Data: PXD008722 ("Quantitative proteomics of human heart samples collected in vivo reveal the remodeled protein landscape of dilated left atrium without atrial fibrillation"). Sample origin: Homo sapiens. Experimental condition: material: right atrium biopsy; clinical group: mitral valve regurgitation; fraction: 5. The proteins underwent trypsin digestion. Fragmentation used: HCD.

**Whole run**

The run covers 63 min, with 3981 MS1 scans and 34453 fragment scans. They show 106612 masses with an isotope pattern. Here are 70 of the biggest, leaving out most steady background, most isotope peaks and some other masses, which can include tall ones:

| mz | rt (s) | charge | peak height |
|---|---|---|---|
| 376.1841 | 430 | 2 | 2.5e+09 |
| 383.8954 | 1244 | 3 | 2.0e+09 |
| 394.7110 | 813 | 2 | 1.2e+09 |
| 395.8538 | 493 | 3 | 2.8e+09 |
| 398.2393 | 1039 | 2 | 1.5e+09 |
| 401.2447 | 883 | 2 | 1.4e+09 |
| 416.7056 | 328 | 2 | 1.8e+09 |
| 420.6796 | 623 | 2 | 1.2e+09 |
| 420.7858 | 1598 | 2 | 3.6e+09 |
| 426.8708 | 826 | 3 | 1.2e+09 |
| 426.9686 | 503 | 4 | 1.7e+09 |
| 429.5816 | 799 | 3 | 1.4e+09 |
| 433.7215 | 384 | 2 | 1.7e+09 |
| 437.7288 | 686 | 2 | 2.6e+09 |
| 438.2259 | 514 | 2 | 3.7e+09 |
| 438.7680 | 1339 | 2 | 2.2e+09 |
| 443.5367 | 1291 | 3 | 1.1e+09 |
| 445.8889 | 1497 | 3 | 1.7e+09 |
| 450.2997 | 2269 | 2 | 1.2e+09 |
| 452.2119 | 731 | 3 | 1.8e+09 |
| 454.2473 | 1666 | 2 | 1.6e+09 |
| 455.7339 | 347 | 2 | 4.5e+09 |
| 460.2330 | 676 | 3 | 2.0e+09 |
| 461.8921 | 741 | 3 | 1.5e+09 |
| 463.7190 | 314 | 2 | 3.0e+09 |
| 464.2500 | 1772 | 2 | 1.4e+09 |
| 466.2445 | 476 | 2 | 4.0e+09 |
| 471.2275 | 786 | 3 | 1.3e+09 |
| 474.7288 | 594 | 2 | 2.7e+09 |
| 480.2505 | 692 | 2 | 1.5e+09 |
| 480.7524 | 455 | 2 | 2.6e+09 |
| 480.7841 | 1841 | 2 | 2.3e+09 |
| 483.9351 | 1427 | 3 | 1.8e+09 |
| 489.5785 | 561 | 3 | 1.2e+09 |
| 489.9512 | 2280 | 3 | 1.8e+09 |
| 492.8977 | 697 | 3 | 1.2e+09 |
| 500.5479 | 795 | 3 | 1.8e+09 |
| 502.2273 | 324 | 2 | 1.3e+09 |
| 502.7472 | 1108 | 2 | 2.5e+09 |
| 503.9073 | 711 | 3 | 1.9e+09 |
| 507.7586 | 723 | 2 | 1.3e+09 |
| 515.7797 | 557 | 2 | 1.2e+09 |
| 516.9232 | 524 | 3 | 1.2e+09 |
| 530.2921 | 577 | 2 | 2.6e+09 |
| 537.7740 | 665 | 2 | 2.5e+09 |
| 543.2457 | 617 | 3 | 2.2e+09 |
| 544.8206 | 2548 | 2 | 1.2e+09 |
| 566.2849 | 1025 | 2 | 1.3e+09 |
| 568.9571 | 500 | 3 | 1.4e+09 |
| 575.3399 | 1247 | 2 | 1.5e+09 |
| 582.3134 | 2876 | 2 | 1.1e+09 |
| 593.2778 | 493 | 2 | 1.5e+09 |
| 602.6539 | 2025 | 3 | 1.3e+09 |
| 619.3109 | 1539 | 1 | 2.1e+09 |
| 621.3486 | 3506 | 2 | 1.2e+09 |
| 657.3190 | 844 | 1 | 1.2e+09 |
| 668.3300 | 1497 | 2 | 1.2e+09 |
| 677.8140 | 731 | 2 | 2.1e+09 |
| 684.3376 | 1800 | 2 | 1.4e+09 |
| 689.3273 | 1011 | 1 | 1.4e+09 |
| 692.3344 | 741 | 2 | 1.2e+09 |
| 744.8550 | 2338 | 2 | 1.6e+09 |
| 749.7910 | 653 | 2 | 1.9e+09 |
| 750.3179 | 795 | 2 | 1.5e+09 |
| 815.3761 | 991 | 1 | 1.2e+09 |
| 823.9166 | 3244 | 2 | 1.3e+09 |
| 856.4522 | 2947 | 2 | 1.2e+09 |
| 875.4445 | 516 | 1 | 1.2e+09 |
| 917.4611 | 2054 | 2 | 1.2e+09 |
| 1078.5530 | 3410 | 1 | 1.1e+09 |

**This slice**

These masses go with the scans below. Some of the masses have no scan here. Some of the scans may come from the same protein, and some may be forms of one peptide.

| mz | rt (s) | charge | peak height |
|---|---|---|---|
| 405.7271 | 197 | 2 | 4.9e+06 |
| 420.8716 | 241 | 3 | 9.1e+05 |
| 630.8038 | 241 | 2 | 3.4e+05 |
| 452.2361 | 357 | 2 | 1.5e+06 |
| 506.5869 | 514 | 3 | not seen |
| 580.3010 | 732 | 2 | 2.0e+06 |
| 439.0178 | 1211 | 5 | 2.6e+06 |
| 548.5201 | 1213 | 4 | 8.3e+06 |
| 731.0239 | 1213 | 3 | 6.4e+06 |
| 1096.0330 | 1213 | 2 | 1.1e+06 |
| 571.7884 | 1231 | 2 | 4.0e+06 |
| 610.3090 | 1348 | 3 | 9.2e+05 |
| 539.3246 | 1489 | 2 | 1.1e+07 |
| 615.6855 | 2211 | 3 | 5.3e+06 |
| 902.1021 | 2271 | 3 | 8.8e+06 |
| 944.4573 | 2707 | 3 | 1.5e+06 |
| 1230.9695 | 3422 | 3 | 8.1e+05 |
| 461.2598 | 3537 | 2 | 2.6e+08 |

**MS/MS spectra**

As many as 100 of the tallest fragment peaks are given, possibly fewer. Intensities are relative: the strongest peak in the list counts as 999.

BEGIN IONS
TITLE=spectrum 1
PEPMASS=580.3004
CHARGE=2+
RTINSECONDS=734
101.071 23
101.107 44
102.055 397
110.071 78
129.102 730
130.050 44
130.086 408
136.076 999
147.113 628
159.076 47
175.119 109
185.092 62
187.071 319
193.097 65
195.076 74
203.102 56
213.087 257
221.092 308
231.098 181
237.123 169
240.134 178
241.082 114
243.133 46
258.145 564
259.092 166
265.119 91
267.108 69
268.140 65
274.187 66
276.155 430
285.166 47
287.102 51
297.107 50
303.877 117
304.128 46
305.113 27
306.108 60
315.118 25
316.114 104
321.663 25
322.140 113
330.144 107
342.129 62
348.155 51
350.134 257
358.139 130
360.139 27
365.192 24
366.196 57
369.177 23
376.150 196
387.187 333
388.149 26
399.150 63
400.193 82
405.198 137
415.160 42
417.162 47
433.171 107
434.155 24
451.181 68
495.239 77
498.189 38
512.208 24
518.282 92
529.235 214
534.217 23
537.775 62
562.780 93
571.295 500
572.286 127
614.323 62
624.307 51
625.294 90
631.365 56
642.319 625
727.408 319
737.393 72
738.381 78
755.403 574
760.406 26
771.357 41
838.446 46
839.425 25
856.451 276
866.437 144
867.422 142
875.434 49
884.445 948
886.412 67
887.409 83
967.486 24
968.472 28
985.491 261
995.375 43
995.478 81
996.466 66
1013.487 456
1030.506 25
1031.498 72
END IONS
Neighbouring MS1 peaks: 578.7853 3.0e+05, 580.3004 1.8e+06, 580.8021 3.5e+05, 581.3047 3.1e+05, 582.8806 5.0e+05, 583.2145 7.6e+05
Match: QRDELIEEK
Estimated probability: 99%
Assignments: b7 (884.445), y1-H2O (129.102), y1 (147.113), b5 (642.319), b6 (755.403), y2-H2O (258.145), prec-H2O++ (571.295), b8 (1013.487), y2 (276.155), y1-NH3 (130.086), immonium E (102.055), y3-H2O (387.187), a6 (727.408), a7 (856.451), a8 (985.491), b4 (529.235), internal-EE-CO (231.098), internal-EE (259.092), b7-H2O (866.437), b7-NH3 (867.422), y3 (405.198), internal-EE-H2O (241.082), y4 (518.282), b4++ (265.119), b5-NH3 (625.294), b3 (400.193), b8-H2O (995.478), b6-NH3 (738.381), b6-H2O (737.393), b8-NH3 (996.466), b2-NH3 (268.140), a5 (614.323), y5 (631.365), b5-H2O (624.307), y7 (875.434), b2 (285.166), internal-EL (243.133), immonium K (101.107), y6 (760.406), b5++ (321.663), b4-NH3 (512.208), a1 (101.071)

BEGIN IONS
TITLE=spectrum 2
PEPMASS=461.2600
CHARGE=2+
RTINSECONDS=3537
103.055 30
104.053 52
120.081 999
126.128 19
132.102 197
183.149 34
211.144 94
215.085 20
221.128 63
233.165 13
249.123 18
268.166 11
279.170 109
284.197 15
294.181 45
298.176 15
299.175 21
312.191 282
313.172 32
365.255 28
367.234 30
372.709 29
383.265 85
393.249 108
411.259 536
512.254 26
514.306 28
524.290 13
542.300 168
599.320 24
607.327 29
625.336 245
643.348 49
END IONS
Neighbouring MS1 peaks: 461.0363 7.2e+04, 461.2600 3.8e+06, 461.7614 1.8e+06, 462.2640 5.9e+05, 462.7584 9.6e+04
Match: unassigned

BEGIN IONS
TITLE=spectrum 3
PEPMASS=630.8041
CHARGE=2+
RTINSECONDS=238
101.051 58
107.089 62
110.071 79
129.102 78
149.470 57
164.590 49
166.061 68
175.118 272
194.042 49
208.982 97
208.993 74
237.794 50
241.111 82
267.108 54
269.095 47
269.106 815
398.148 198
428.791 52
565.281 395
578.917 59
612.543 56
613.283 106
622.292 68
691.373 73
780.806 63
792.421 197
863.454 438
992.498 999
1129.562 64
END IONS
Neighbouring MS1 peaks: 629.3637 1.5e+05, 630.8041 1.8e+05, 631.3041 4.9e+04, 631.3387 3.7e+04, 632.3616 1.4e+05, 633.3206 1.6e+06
Match: MHEATSAETKR
Estimated probability: 99%
Assignments: y9 (992.498), b2 (269.106), y8 (863.454), y10++ (565.281), y1 (175.118), b3 (398.148), y7 (792.421), a2 (241.111), immonium H (110.071), y6 (691.373), prec-NH3++ (622.292), y10 (1129.562), internal-HE (267.108)

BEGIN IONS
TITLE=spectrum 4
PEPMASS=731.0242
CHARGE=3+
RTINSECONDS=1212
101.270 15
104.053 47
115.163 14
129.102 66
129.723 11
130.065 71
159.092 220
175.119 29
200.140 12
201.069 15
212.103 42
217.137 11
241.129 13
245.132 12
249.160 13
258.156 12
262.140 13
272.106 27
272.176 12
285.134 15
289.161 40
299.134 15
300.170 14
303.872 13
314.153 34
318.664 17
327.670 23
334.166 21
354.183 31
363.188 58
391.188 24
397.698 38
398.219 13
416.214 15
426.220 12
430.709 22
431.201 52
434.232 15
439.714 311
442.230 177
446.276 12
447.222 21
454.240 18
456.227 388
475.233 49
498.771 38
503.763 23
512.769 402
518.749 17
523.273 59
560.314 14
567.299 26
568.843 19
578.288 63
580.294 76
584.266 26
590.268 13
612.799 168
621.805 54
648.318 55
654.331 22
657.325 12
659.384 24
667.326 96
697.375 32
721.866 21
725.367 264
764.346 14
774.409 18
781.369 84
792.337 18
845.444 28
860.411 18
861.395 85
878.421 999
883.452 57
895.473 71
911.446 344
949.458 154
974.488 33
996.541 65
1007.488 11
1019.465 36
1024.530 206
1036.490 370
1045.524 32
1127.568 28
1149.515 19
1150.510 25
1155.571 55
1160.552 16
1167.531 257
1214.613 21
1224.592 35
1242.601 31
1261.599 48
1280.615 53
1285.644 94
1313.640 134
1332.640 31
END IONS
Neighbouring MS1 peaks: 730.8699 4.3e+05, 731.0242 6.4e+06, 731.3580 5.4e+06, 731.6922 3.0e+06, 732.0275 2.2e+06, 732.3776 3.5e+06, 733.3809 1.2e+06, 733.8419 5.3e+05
Match: TRHTASAWLMSAPNSGPHNR
Estimated probability: 99%
Assignments: y8 (878.421), b9++ (512.769), b8++ (456.227), y10 (1036.490), b8 (911.446), y8++ (439.714), b7 (725.367), y11 (1167.531), immonium W (159.092), b9 (1024.530), b11-H2O++ (612.799), y9 (949.458), b12 (1313.640), y6 (667.326), a12 (1285.644), y8-NH3 (861.395), y7 (781.369), y5 (580.294), a9 (996.541), b10++ (578.288), y4 (523.273), b7++ (363.188), a8 (883.452), b12-H2O++ (648.318), b10 (1155.571), b11++ (621.805), y12 (1280.615), y8-NH3++ (431.201), y9++ (475.233), immonium M (104.053), internal-PN (212.103), y2 (289.161), y10-NH3 (1019.465), b11-H2O (1224.592), a7 (697.375), b11 (1242.601), b7-H2O++ (354.183), y1 (175.119), y11++ (584.266), b5 (567.299), y11-NH3 (1150.510), y7++ (391.188), b6++ (327.670), b9-H2O++ (503.763), y8-H2O++ (430.709), b6 (654.331), b8-H2O++ (447.222), y6++ (334.166), a11 (1214.613), y11-H2O (1149.515), y8-H2O (860.411), b6-H2O++ (318.664), y10++ (518.749), internal-PNS (299.134), y7-NH3 (764.346), internal-WL (300.170), b2-NH3 (241.129), y4++ (262.140), internal-PNSGPH (590.268), b12++ (657.325), internal-WL-CO (272.176), y3 (426.220), internal-LM (245.132), b2 (258.156), internal-LM-CO (217.137)
Probably mixed in: KATDAEADVASLNR [z=2] - b2 (200.140), b4 (416.214), y5 (560.314), y6 (659.384), y7 (774.409), y8 (845.444), y9 (974.488), y10 (1045.524), y11 (1160.552), y12 (1261.599), y13 (1332.640)

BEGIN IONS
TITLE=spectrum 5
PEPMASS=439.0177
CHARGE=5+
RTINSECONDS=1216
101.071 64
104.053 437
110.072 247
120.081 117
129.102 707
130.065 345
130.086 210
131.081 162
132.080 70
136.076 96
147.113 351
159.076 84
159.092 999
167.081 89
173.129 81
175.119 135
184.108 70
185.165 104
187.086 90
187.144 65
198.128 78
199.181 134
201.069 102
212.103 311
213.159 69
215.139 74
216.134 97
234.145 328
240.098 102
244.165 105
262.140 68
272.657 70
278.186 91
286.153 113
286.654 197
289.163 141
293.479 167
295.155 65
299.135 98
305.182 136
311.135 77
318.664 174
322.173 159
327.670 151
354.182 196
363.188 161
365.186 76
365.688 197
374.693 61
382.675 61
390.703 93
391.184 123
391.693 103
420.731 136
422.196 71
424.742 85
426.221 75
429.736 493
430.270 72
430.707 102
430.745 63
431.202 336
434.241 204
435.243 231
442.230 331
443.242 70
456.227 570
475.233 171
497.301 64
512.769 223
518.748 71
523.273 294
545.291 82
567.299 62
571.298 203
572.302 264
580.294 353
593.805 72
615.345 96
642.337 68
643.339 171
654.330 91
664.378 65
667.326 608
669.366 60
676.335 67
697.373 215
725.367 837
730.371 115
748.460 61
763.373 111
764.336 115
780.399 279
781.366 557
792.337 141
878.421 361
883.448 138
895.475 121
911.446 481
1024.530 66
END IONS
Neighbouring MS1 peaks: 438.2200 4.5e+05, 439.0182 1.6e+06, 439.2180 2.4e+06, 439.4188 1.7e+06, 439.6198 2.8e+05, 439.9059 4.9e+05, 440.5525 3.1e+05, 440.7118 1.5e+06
The same neutral mass as scan 4, at another charge and at about the same time. Shared peaks include scan 4's y4++, y5, y6, y7, y7++, y8, y9++ and y10++.
Match: TRHTASAWLMSAPNSGPHNR
Estimated probability: 99%
Assignments: immonium W (159.092), b7 (725.367), y6 (667.326), b8++ (456.227), y7 (781.366), b8 (911.446), immonium M (104.053), y8 (878.421), y5 (580.294), y8-NH3++ (431.202), internal-PN (212.103), y4 (523.273), immonium H (110.072), b9++ (512.769), a7 (697.373), b7-H2O++ (354.182), b6-H2O++ (318.664), y9++ (475.233), y8+++ (293.479), internal-AS-CO (131.081), b7++ (363.188), b6++ (327.670), y2 (289.163), a8 (883.448), y1 (175.119), y7++ (391.184), y7-NH3 (764.336), y8-H2O++ (430.707), internal-PNS (299.135), b6 (654.330), internal-AS (159.076), y3 (426.221), y10++ (518.748), internal-PN-CO (184.108), y4++ (262.140), b9 (1024.530), b5 (567.299), y7-NH3++ (382.675)

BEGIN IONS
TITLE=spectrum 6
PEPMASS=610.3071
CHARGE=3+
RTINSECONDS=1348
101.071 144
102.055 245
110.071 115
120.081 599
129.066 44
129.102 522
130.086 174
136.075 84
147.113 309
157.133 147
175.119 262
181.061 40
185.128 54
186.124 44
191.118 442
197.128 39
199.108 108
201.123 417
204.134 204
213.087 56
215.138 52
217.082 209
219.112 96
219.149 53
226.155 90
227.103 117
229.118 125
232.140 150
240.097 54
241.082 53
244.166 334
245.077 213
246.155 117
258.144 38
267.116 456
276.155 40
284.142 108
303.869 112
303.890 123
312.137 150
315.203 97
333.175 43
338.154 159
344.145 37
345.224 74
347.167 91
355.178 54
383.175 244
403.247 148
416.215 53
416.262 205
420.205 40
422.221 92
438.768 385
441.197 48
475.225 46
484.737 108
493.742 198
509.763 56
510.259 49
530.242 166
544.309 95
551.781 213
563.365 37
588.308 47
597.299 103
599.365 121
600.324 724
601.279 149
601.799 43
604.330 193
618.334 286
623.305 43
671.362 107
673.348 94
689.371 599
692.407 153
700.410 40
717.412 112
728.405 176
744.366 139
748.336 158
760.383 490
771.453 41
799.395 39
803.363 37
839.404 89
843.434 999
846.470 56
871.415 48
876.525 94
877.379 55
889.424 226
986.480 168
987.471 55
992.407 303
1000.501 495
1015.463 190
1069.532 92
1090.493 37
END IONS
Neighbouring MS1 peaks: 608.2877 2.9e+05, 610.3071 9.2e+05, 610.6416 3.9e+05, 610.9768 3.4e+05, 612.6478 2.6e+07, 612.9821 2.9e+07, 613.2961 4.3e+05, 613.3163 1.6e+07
Match: VFRPVEDPESEQTAPK
Estimated probability: 99%
Assignments: b7 (843.434), immonium F (120.081), y1-H2O (129.102), y7 (760.383), y2 (244.166), y1 (147.113), immonium E (102.055), y8 (889.424), y9++ (493.742), b6 (728.405), y1-NH3 (130.086), y9 (986.480), b3 (403.247), immonium Q (101.071), b5 (599.365), y9-H2O++ (484.737), y3 (315.203), y5 (544.309), y6 (673.348), b9 (1069.532), b7++ (422.221), y2-H2O (226.155), a2 (219.149), y8-H2O (871.415), internal-PVED (441.197), a6 (700.410), internal-VED (344.145)

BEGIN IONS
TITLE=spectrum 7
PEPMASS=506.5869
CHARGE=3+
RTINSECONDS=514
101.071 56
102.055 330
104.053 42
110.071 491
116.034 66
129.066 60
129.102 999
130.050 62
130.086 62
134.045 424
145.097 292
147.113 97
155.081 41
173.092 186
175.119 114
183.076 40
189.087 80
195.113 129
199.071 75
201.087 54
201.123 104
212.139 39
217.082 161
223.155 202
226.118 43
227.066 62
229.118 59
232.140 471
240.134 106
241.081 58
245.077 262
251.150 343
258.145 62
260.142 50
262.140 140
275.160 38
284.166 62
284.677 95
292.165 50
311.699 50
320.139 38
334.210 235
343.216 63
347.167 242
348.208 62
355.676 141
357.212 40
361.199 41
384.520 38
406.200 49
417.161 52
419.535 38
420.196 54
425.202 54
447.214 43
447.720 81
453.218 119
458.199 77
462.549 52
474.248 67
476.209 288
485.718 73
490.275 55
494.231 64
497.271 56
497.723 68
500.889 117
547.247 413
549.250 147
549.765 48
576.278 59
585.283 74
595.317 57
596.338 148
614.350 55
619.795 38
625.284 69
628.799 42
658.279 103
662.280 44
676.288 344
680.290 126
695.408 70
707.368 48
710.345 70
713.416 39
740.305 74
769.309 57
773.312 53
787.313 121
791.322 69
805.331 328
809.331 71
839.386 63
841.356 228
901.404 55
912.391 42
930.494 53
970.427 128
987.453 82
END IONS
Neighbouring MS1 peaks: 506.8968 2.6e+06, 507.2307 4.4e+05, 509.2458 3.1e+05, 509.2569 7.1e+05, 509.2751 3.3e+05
Match: EKKEVVEEAEN(deam)GR
Estimated probability: 99%
Assignments: y2 (232.140), y5 (547.247), y6 (676.288), a1 (102.055), y7 (805.331), y4 (476.209), y3 (347.167), b5-H2O (596.338), y1 (175.119), b2-H2O (240.134), y6-H2O (658.279), y4-H2O (458.199), b6-H2O (695.408), b2 (258.145), b6-H2O++ (348.208), b4-H2O (497.271), b5 (614.350), b6++ (357.212), b6 (713.416)

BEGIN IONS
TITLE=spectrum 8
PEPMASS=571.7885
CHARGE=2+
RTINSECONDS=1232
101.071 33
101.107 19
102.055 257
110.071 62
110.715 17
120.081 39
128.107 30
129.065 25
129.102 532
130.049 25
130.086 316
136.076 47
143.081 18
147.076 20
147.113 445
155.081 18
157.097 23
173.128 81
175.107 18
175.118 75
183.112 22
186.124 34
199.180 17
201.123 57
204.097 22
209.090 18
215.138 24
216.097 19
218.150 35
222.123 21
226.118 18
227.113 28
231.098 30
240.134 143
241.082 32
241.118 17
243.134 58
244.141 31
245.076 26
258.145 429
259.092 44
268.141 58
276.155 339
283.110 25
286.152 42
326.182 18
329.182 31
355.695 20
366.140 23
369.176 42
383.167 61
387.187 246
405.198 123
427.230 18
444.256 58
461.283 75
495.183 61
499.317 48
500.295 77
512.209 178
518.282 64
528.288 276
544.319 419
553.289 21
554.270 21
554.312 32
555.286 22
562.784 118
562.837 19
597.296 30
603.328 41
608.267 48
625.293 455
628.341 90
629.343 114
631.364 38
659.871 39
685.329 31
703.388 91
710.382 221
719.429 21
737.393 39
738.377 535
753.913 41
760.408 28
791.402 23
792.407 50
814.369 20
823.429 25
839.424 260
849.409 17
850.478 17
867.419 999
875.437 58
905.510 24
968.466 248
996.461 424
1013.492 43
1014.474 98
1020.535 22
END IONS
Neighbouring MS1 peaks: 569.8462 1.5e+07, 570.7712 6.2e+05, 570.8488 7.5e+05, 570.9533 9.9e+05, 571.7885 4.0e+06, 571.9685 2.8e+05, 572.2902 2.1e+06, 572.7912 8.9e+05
Against scan 1, the neutral mass is about 17.02 Da lighter. Shared peaks include scan 1's y1, y2, y3, y4, y5, y6 and y7. Moved by the same mass: scan 1's b2 to 268.141, b3 to 383.167, b4 to 512.209, b5 to 625.293, b6 to 738.377.
Match: (pyro)-QRDELIEEK
Estimated probability: 99%
Assignments: b7 (867.419), b6 (738.377), y1-H2O (129.102), b5 (625.293), y1 (147.113), y2-H2O (258.145), b8 (996.461), y2 (276.155), y1-NH3 (130.086), a7 (839.424), immonium E (102.055), a8 (968.466), y3-H2O (387.187), a6 (710.382), b4 (512.209), y3 (405.198), prec-H2O++ (562.784), y4 (518.282), b4-NH3 (495.183), b3 (383.167), y7 (875.437), b2 (268.141), internal-EL (243.134), b5-NH3 (608.267), internal-EE (259.092), y5 (631.364), immonium Q (101.071), internal-EE-H2O (241.082), a5 (597.296), internal-EE-CO (231.098), y6 (760.408), internal-DE (245.076), internal-EL-CO (215.138), b3-NH3 (366.140), immonium K (101.107), b7-H2O (849.409)

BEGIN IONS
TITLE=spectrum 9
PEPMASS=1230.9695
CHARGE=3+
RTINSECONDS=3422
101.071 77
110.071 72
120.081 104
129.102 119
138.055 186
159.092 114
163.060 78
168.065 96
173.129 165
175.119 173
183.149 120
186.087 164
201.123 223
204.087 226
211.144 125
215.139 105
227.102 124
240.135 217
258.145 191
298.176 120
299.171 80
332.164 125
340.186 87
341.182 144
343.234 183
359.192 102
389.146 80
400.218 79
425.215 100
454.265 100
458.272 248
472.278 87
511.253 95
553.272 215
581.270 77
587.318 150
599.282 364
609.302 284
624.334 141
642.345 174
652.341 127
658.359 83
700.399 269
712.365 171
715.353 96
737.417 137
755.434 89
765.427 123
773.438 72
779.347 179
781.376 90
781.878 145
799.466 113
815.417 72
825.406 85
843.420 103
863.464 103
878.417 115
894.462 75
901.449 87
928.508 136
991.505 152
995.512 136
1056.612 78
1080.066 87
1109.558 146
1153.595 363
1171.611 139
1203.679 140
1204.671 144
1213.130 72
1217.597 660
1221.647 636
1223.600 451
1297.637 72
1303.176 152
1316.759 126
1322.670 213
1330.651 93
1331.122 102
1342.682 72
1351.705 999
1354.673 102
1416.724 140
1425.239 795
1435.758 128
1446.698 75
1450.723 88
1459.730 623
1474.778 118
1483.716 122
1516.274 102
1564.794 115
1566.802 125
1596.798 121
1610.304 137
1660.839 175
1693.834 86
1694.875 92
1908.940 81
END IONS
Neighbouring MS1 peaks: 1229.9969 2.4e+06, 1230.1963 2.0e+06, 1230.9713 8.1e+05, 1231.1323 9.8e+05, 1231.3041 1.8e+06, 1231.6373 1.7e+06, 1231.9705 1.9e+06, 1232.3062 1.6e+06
Match: LSGLTSTLPDTVLSHLFSQEELVNNTELVQSYR
Estimated probability: 99%
Assignments: y25++ (1459.730), y10 (1223.600), b2 (201.123), b3-H2O (240.135), y4 (553.272), y11 (1322.670), b3 (258.145), y29++ (1660.839), b7-H2O (642.345), y1 (175.119), a2 (173.129), y22++ (1303.176), y9 (1109.558), y28++ (1610.304), y8 (995.512), y12 (1435.758), y5 (652.341), y27++ (1566.802), y6 (765.427), y13 (1564.794), immonium F (120.081), y26++ (1516.274), internal-SGLT (359.192), y3 (425.215), b5-H2O (454.265), b8-H2O (755.434), y25-H2O++ (1450.723), b5 (472.278), y14 (1693.834), y16 (1908.940), immonium Q (101.071), y7 (894.462), immonium H (110.071), b8 (773.438)

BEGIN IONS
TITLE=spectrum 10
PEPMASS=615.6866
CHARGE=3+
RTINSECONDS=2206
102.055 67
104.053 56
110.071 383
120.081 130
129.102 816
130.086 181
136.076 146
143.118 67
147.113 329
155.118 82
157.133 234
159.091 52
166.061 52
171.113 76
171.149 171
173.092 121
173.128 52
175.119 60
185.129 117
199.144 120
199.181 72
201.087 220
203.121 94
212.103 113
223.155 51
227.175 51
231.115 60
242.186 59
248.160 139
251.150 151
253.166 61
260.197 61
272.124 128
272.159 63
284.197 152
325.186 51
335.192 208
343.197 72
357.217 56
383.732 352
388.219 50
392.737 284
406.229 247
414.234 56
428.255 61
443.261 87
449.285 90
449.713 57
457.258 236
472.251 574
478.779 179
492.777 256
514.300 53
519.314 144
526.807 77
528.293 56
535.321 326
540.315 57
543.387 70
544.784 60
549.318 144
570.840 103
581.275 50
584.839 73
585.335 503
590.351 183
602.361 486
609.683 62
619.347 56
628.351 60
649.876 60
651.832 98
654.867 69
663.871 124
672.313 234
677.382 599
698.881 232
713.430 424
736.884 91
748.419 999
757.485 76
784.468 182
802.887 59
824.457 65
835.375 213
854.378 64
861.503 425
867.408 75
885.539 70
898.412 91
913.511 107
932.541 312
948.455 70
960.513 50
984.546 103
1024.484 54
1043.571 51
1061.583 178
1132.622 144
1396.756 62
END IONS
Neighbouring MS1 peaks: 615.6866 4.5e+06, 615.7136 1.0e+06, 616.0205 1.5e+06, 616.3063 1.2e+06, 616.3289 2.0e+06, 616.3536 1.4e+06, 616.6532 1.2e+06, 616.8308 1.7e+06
Match: IRSDLKAEALASAIASTK
Estimated probability: 99%
Assignments: y8 (748.419), y1-H2O (129.102), y7 (677.382), b4 (472.251), b5 (585.335), y9 (861.503), b6 (713.430), b7-H2O++ (383.732), y1 (147.113), y10 (932.541), b7++ (392.737), b9++ (492.777), y4 (406.229), b8++ (457.258), internal-AL-CO (157.133), internal-AE (201.087), y3 (335.192), y6 (590.351), b7 (784.468), y1-NH3 (130.086), y11 (1061.583), y12 (1132.622), b10++ (549.318), y5 (519.314), y2 (248.160), internal-AEA (272.124), b13++ (663.871), internal-AE-CO (173.092), internal-AL (185.129), b8 (913.511), b9 (984.546), b11++ (584.839), internal-ALAS (343.197), b13-H2O++ (654.867), immonium E (102.055), internal-LAS (272.159), prec-H2O+++ (609.683), b2-NH3 (253.166), b12++ (628.351), internal-LK (242.186), b10-H2O++ (540.315), b12-H2O++ (619.347), b6++ (357.217), y11-H2O (1043.571), y4-H2O (388.219)
Probably mixed in: GILLYGPPGC(cam)GK [z=2] - b2 (171.113), b3 (284.197), y7 (672.313), y8 (835.375), y9 (948.455)

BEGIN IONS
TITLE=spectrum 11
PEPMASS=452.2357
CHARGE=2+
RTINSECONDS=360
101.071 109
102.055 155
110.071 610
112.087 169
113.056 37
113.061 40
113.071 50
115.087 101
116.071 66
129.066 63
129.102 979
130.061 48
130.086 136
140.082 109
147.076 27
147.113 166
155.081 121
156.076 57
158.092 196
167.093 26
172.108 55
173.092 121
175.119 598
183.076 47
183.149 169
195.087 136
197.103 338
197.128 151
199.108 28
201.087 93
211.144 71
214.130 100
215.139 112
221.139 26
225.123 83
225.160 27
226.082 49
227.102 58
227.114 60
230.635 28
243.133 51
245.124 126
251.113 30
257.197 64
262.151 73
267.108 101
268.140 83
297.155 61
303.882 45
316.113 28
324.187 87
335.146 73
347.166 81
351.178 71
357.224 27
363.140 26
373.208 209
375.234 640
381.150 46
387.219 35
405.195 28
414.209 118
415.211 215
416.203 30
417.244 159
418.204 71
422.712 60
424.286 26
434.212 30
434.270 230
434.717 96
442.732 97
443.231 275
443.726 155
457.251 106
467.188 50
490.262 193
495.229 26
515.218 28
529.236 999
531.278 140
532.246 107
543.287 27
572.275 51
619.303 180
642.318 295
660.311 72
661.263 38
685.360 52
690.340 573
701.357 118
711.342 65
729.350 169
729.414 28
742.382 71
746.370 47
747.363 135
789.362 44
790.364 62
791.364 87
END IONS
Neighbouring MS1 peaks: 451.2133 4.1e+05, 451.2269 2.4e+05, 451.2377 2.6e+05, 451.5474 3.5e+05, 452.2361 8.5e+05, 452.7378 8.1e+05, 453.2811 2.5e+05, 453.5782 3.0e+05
Match: GRAEDLSR
Estimated probability: 99%
Assignments: b5 (529.236), y3 (375.234), y1 (175.119), y6 (690.340), b2-NH3 (197.103), b6 (642.318), prec-H2O++ (443.231), y7-NH3++ (415.211), y1-NH3 (158.092), y4 (490.262), y5 (619.303), immonium R-NH3 (112.087), b7 (729.350), prec-NH3++ (443.726), immonium E (102.055), y2-NH3 (245.124), internal-AE-CO (173.092), a7 (701.357), b4 (414.209), b2 (214.130), internal-AE (201.087), b3-NH3 (268.140), y2 (262.151), b7-H2O (711.342), internal-AE-H2O (183.076), internal-AED (316.113), y3-H2O (357.224)

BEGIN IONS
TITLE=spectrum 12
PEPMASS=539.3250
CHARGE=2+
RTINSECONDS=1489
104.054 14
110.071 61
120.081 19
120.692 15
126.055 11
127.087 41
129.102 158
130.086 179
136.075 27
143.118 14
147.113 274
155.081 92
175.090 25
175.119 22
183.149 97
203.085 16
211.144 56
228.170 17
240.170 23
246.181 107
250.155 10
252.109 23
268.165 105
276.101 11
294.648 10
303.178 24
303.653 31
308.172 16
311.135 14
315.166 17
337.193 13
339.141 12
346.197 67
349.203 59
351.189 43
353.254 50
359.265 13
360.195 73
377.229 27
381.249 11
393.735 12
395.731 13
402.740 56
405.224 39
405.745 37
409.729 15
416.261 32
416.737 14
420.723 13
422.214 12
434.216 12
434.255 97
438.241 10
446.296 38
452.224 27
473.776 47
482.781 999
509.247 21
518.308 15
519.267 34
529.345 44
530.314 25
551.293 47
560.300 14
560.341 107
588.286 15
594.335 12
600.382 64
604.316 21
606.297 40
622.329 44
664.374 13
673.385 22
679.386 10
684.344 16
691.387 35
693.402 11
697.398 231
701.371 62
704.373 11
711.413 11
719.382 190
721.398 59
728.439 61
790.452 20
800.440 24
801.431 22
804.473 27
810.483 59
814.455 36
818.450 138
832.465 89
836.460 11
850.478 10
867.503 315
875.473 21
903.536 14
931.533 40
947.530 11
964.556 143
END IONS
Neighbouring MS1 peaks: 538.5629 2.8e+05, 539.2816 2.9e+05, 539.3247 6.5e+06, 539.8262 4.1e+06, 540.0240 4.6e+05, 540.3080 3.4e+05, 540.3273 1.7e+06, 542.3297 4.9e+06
Match: LPGLHNSLVK
Estimated probability: 99%
Assignments: y9++ (482.781), y8 (867.503), y1 (147.113), y6 (697.398), b7 (719.382), y1-NH3 (130.086), y1-H2O (129.102), y9 (964.556), y2 (246.181), y5 (560.341), b3 (268.165), y8++ (434.255), a2 (183.149), internal-PG (155.081), b8 (832.465), b7++ (360.195), b7-H2O (701.371), immonium H (110.071), y6++ (349.203), y7 (810.483), b2 (211.144), a4 (353.254), y9-H2O++ (473.776), b7-H2O++ (351.189), internal-PG-CO (127.087), b9 (931.533), internal-PGLHNS (606.297), internal-PGLH (405.224), y4 (446.296), y7++ (405.745), b8-H2O (814.455), a7 (691.387), internal-PGLHN (519.267), internal-LHNS (452.224), a8 (804.473), prec-H2O++ (530.314), internal-HN (252.109), a3 (240.170), internal-NSL (315.166), y2-H2O (228.170), internal-GLH (308.172), b5 (518.308), b8++ (416.737), a9 (903.536), y3 (359.265), internal-HNS (339.141), internal-GLHN (422.214), b4 (381.249), y9-NH3 (947.530), b3-H2O (250.155), y8-NH3 (850.478), y6-H2O (679.386)

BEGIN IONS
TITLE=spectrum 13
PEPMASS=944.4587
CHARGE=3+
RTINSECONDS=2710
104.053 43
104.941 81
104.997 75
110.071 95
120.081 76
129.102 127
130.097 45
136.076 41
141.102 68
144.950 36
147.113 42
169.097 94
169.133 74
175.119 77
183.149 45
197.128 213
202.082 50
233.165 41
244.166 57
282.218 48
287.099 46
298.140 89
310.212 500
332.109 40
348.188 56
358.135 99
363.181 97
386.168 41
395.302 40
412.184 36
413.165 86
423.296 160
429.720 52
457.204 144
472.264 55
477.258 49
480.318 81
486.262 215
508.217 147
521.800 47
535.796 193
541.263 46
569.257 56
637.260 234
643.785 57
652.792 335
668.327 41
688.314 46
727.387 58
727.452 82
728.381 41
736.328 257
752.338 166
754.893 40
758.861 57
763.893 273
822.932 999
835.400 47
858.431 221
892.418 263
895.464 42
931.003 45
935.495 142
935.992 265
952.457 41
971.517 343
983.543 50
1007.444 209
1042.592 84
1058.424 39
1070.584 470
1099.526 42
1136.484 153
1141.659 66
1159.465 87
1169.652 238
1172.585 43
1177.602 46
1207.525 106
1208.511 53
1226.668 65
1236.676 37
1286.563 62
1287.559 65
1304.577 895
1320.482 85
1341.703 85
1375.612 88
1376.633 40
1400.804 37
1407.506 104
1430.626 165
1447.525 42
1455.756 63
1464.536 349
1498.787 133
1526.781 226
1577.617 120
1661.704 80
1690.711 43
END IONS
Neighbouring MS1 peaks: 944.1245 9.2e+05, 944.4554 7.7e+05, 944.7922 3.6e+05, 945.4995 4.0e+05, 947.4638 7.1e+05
Match: TLRC(cam)PVMLVVGDNAPAEDGVVEC(cam)NSK selected as M+1
Estimated probability: 99%
Assignments: y12 (1304.577), b9 (1070.584), b8 (971.517), y12++ (652.792), b14++ (763.893), y8 (892.418), y6 (736.328), b10 (1169.652), y5 (637.260), b14 (1526.781), b7 (858.431), b8++ (486.262), b2-H2O (197.128), y9 (1007.444), b9++ (535.796), y10 (1136.484), y4 (508.217), a14 (1498.787), y1-H2O (129.102), y11 (1207.525), internal-GDNA (358.135), internal-AP (169.097), internal-PAE (298.140), y13 (1375.612), internal-PAED (413.165), b12 (1341.703), a9 (1042.592), y16 (1661.704), internal-AP-CO (141.102), a10 (1141.659), y12-NH3 (1287.559), b11 (1226.668), y12-H2O (1286.563), b6 (727.387), y12-H2O++ (643.785), internal-PAEDGV (569.257), y3 (348.188), b7++ (429.720), internal-NS (202.082), b8-H2O++ (477.258), y7 (835.400), internal-GDN (287.099), y13++ (688.314), immonium M (104.053), y1 (147.113), internal-VGDN (386.168), b13++ (728.381), b14-H2O++ (754.893)

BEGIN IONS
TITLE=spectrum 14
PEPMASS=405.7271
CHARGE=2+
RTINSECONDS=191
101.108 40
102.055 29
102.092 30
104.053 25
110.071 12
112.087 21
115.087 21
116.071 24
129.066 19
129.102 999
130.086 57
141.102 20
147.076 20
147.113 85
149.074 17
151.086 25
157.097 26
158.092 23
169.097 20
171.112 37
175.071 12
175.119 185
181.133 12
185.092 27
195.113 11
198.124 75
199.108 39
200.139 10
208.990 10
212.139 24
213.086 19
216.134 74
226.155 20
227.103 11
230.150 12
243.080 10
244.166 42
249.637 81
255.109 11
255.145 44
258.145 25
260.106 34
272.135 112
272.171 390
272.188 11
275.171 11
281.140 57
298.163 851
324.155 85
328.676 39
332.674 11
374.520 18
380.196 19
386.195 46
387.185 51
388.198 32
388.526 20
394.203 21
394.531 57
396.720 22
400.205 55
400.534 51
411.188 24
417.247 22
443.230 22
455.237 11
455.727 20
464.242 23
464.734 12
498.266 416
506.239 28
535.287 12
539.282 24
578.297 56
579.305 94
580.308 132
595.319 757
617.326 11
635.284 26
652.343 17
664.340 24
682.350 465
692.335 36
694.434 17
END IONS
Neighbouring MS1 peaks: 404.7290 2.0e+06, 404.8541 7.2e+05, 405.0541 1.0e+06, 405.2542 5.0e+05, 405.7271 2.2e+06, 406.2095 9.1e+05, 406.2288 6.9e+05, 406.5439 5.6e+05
Match: KSPPEPR
Estimated probability: 98%
Assignments: y5++ (298.163), y5 (595.319), y6 (682.350), y4 (498.266), y2 (272.171), y1 (175.119), internal-PPE (324.155), y4++ (249.637), b2-H2O (198.124), b2 (216.134), y5-NH3 (578.297), y2-NH3 (255.145), a1 (101.108), b2-NH3 (199.108), immonium E (102.055), internal-SP (185.092), internal-SP-CO (157.097), y6-H2O (664.340), internal-SPPE (411.188), b5 (539.282), y1-NH3 (158.092), prec-H2O++ (396.720), immonium R-NH3 (112.087), y6-H2O++ (332.674), internal-PP (195.113), internal-PE (227.103)

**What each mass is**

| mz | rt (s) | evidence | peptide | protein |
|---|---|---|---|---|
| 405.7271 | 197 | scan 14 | KSPPEPR | CYB5R1 (or a close relative) |
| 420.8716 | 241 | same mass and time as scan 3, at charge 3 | MHEATSAETKR | USP28 |
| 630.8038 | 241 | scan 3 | MHEATSAETKR | USP28 |
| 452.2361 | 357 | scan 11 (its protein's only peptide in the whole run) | GRAEDLSR | MRM3 (rests on one peptide) |
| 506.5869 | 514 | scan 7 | EKKEVVEEAEN(deam)GR | PTMA |
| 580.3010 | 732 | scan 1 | QRDELIEEK | LRRFIP2 |
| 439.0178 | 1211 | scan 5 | TRHTASAWLMSAPNSGPHNR | PGLYRP2 |
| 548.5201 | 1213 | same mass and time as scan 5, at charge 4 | TRHTASAWLMSAPNSGPHNR | PGLYRP2 |
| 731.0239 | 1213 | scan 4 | TRHTASAWLMSAPNSGPHNR | PGLYRP2 |
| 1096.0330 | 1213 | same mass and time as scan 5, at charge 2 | TRHTASAWLMSAPNSGPHNR | PGLYRP2 |
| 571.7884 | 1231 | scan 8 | (pyro)-QRDELIEEK | LRRFIP2 |
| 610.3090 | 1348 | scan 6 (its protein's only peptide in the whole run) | VFRPVEDPESEQTAPK | ARHGAP31 (rests on one peptide) |
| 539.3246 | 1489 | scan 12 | LPGLHNSLVK | VWF |
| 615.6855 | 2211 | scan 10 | IRSDLKAEALASAIASTK | ARMC1 |
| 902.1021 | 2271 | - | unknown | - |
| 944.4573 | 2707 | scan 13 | TLRC(cam)PVMLVVGDNAPAEDGVVEC(cam)NSK selected as M+1 | NDRG4 (or a close relative) |
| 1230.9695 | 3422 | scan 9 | LSGLTSTLPDTVLSHLFSQEELVNNTELVQSYR | NDRG4 (or a close relative) |
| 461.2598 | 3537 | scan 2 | unknown | - |

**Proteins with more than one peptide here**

- Scans 9 and 13: 2 peptides of Isoform 3 of Protein NDRG4 (NDRG4, Q9ULP0-3). These scans cover residues 186-218 and 256-281 of its 371 residues. Each could also come from a close relative.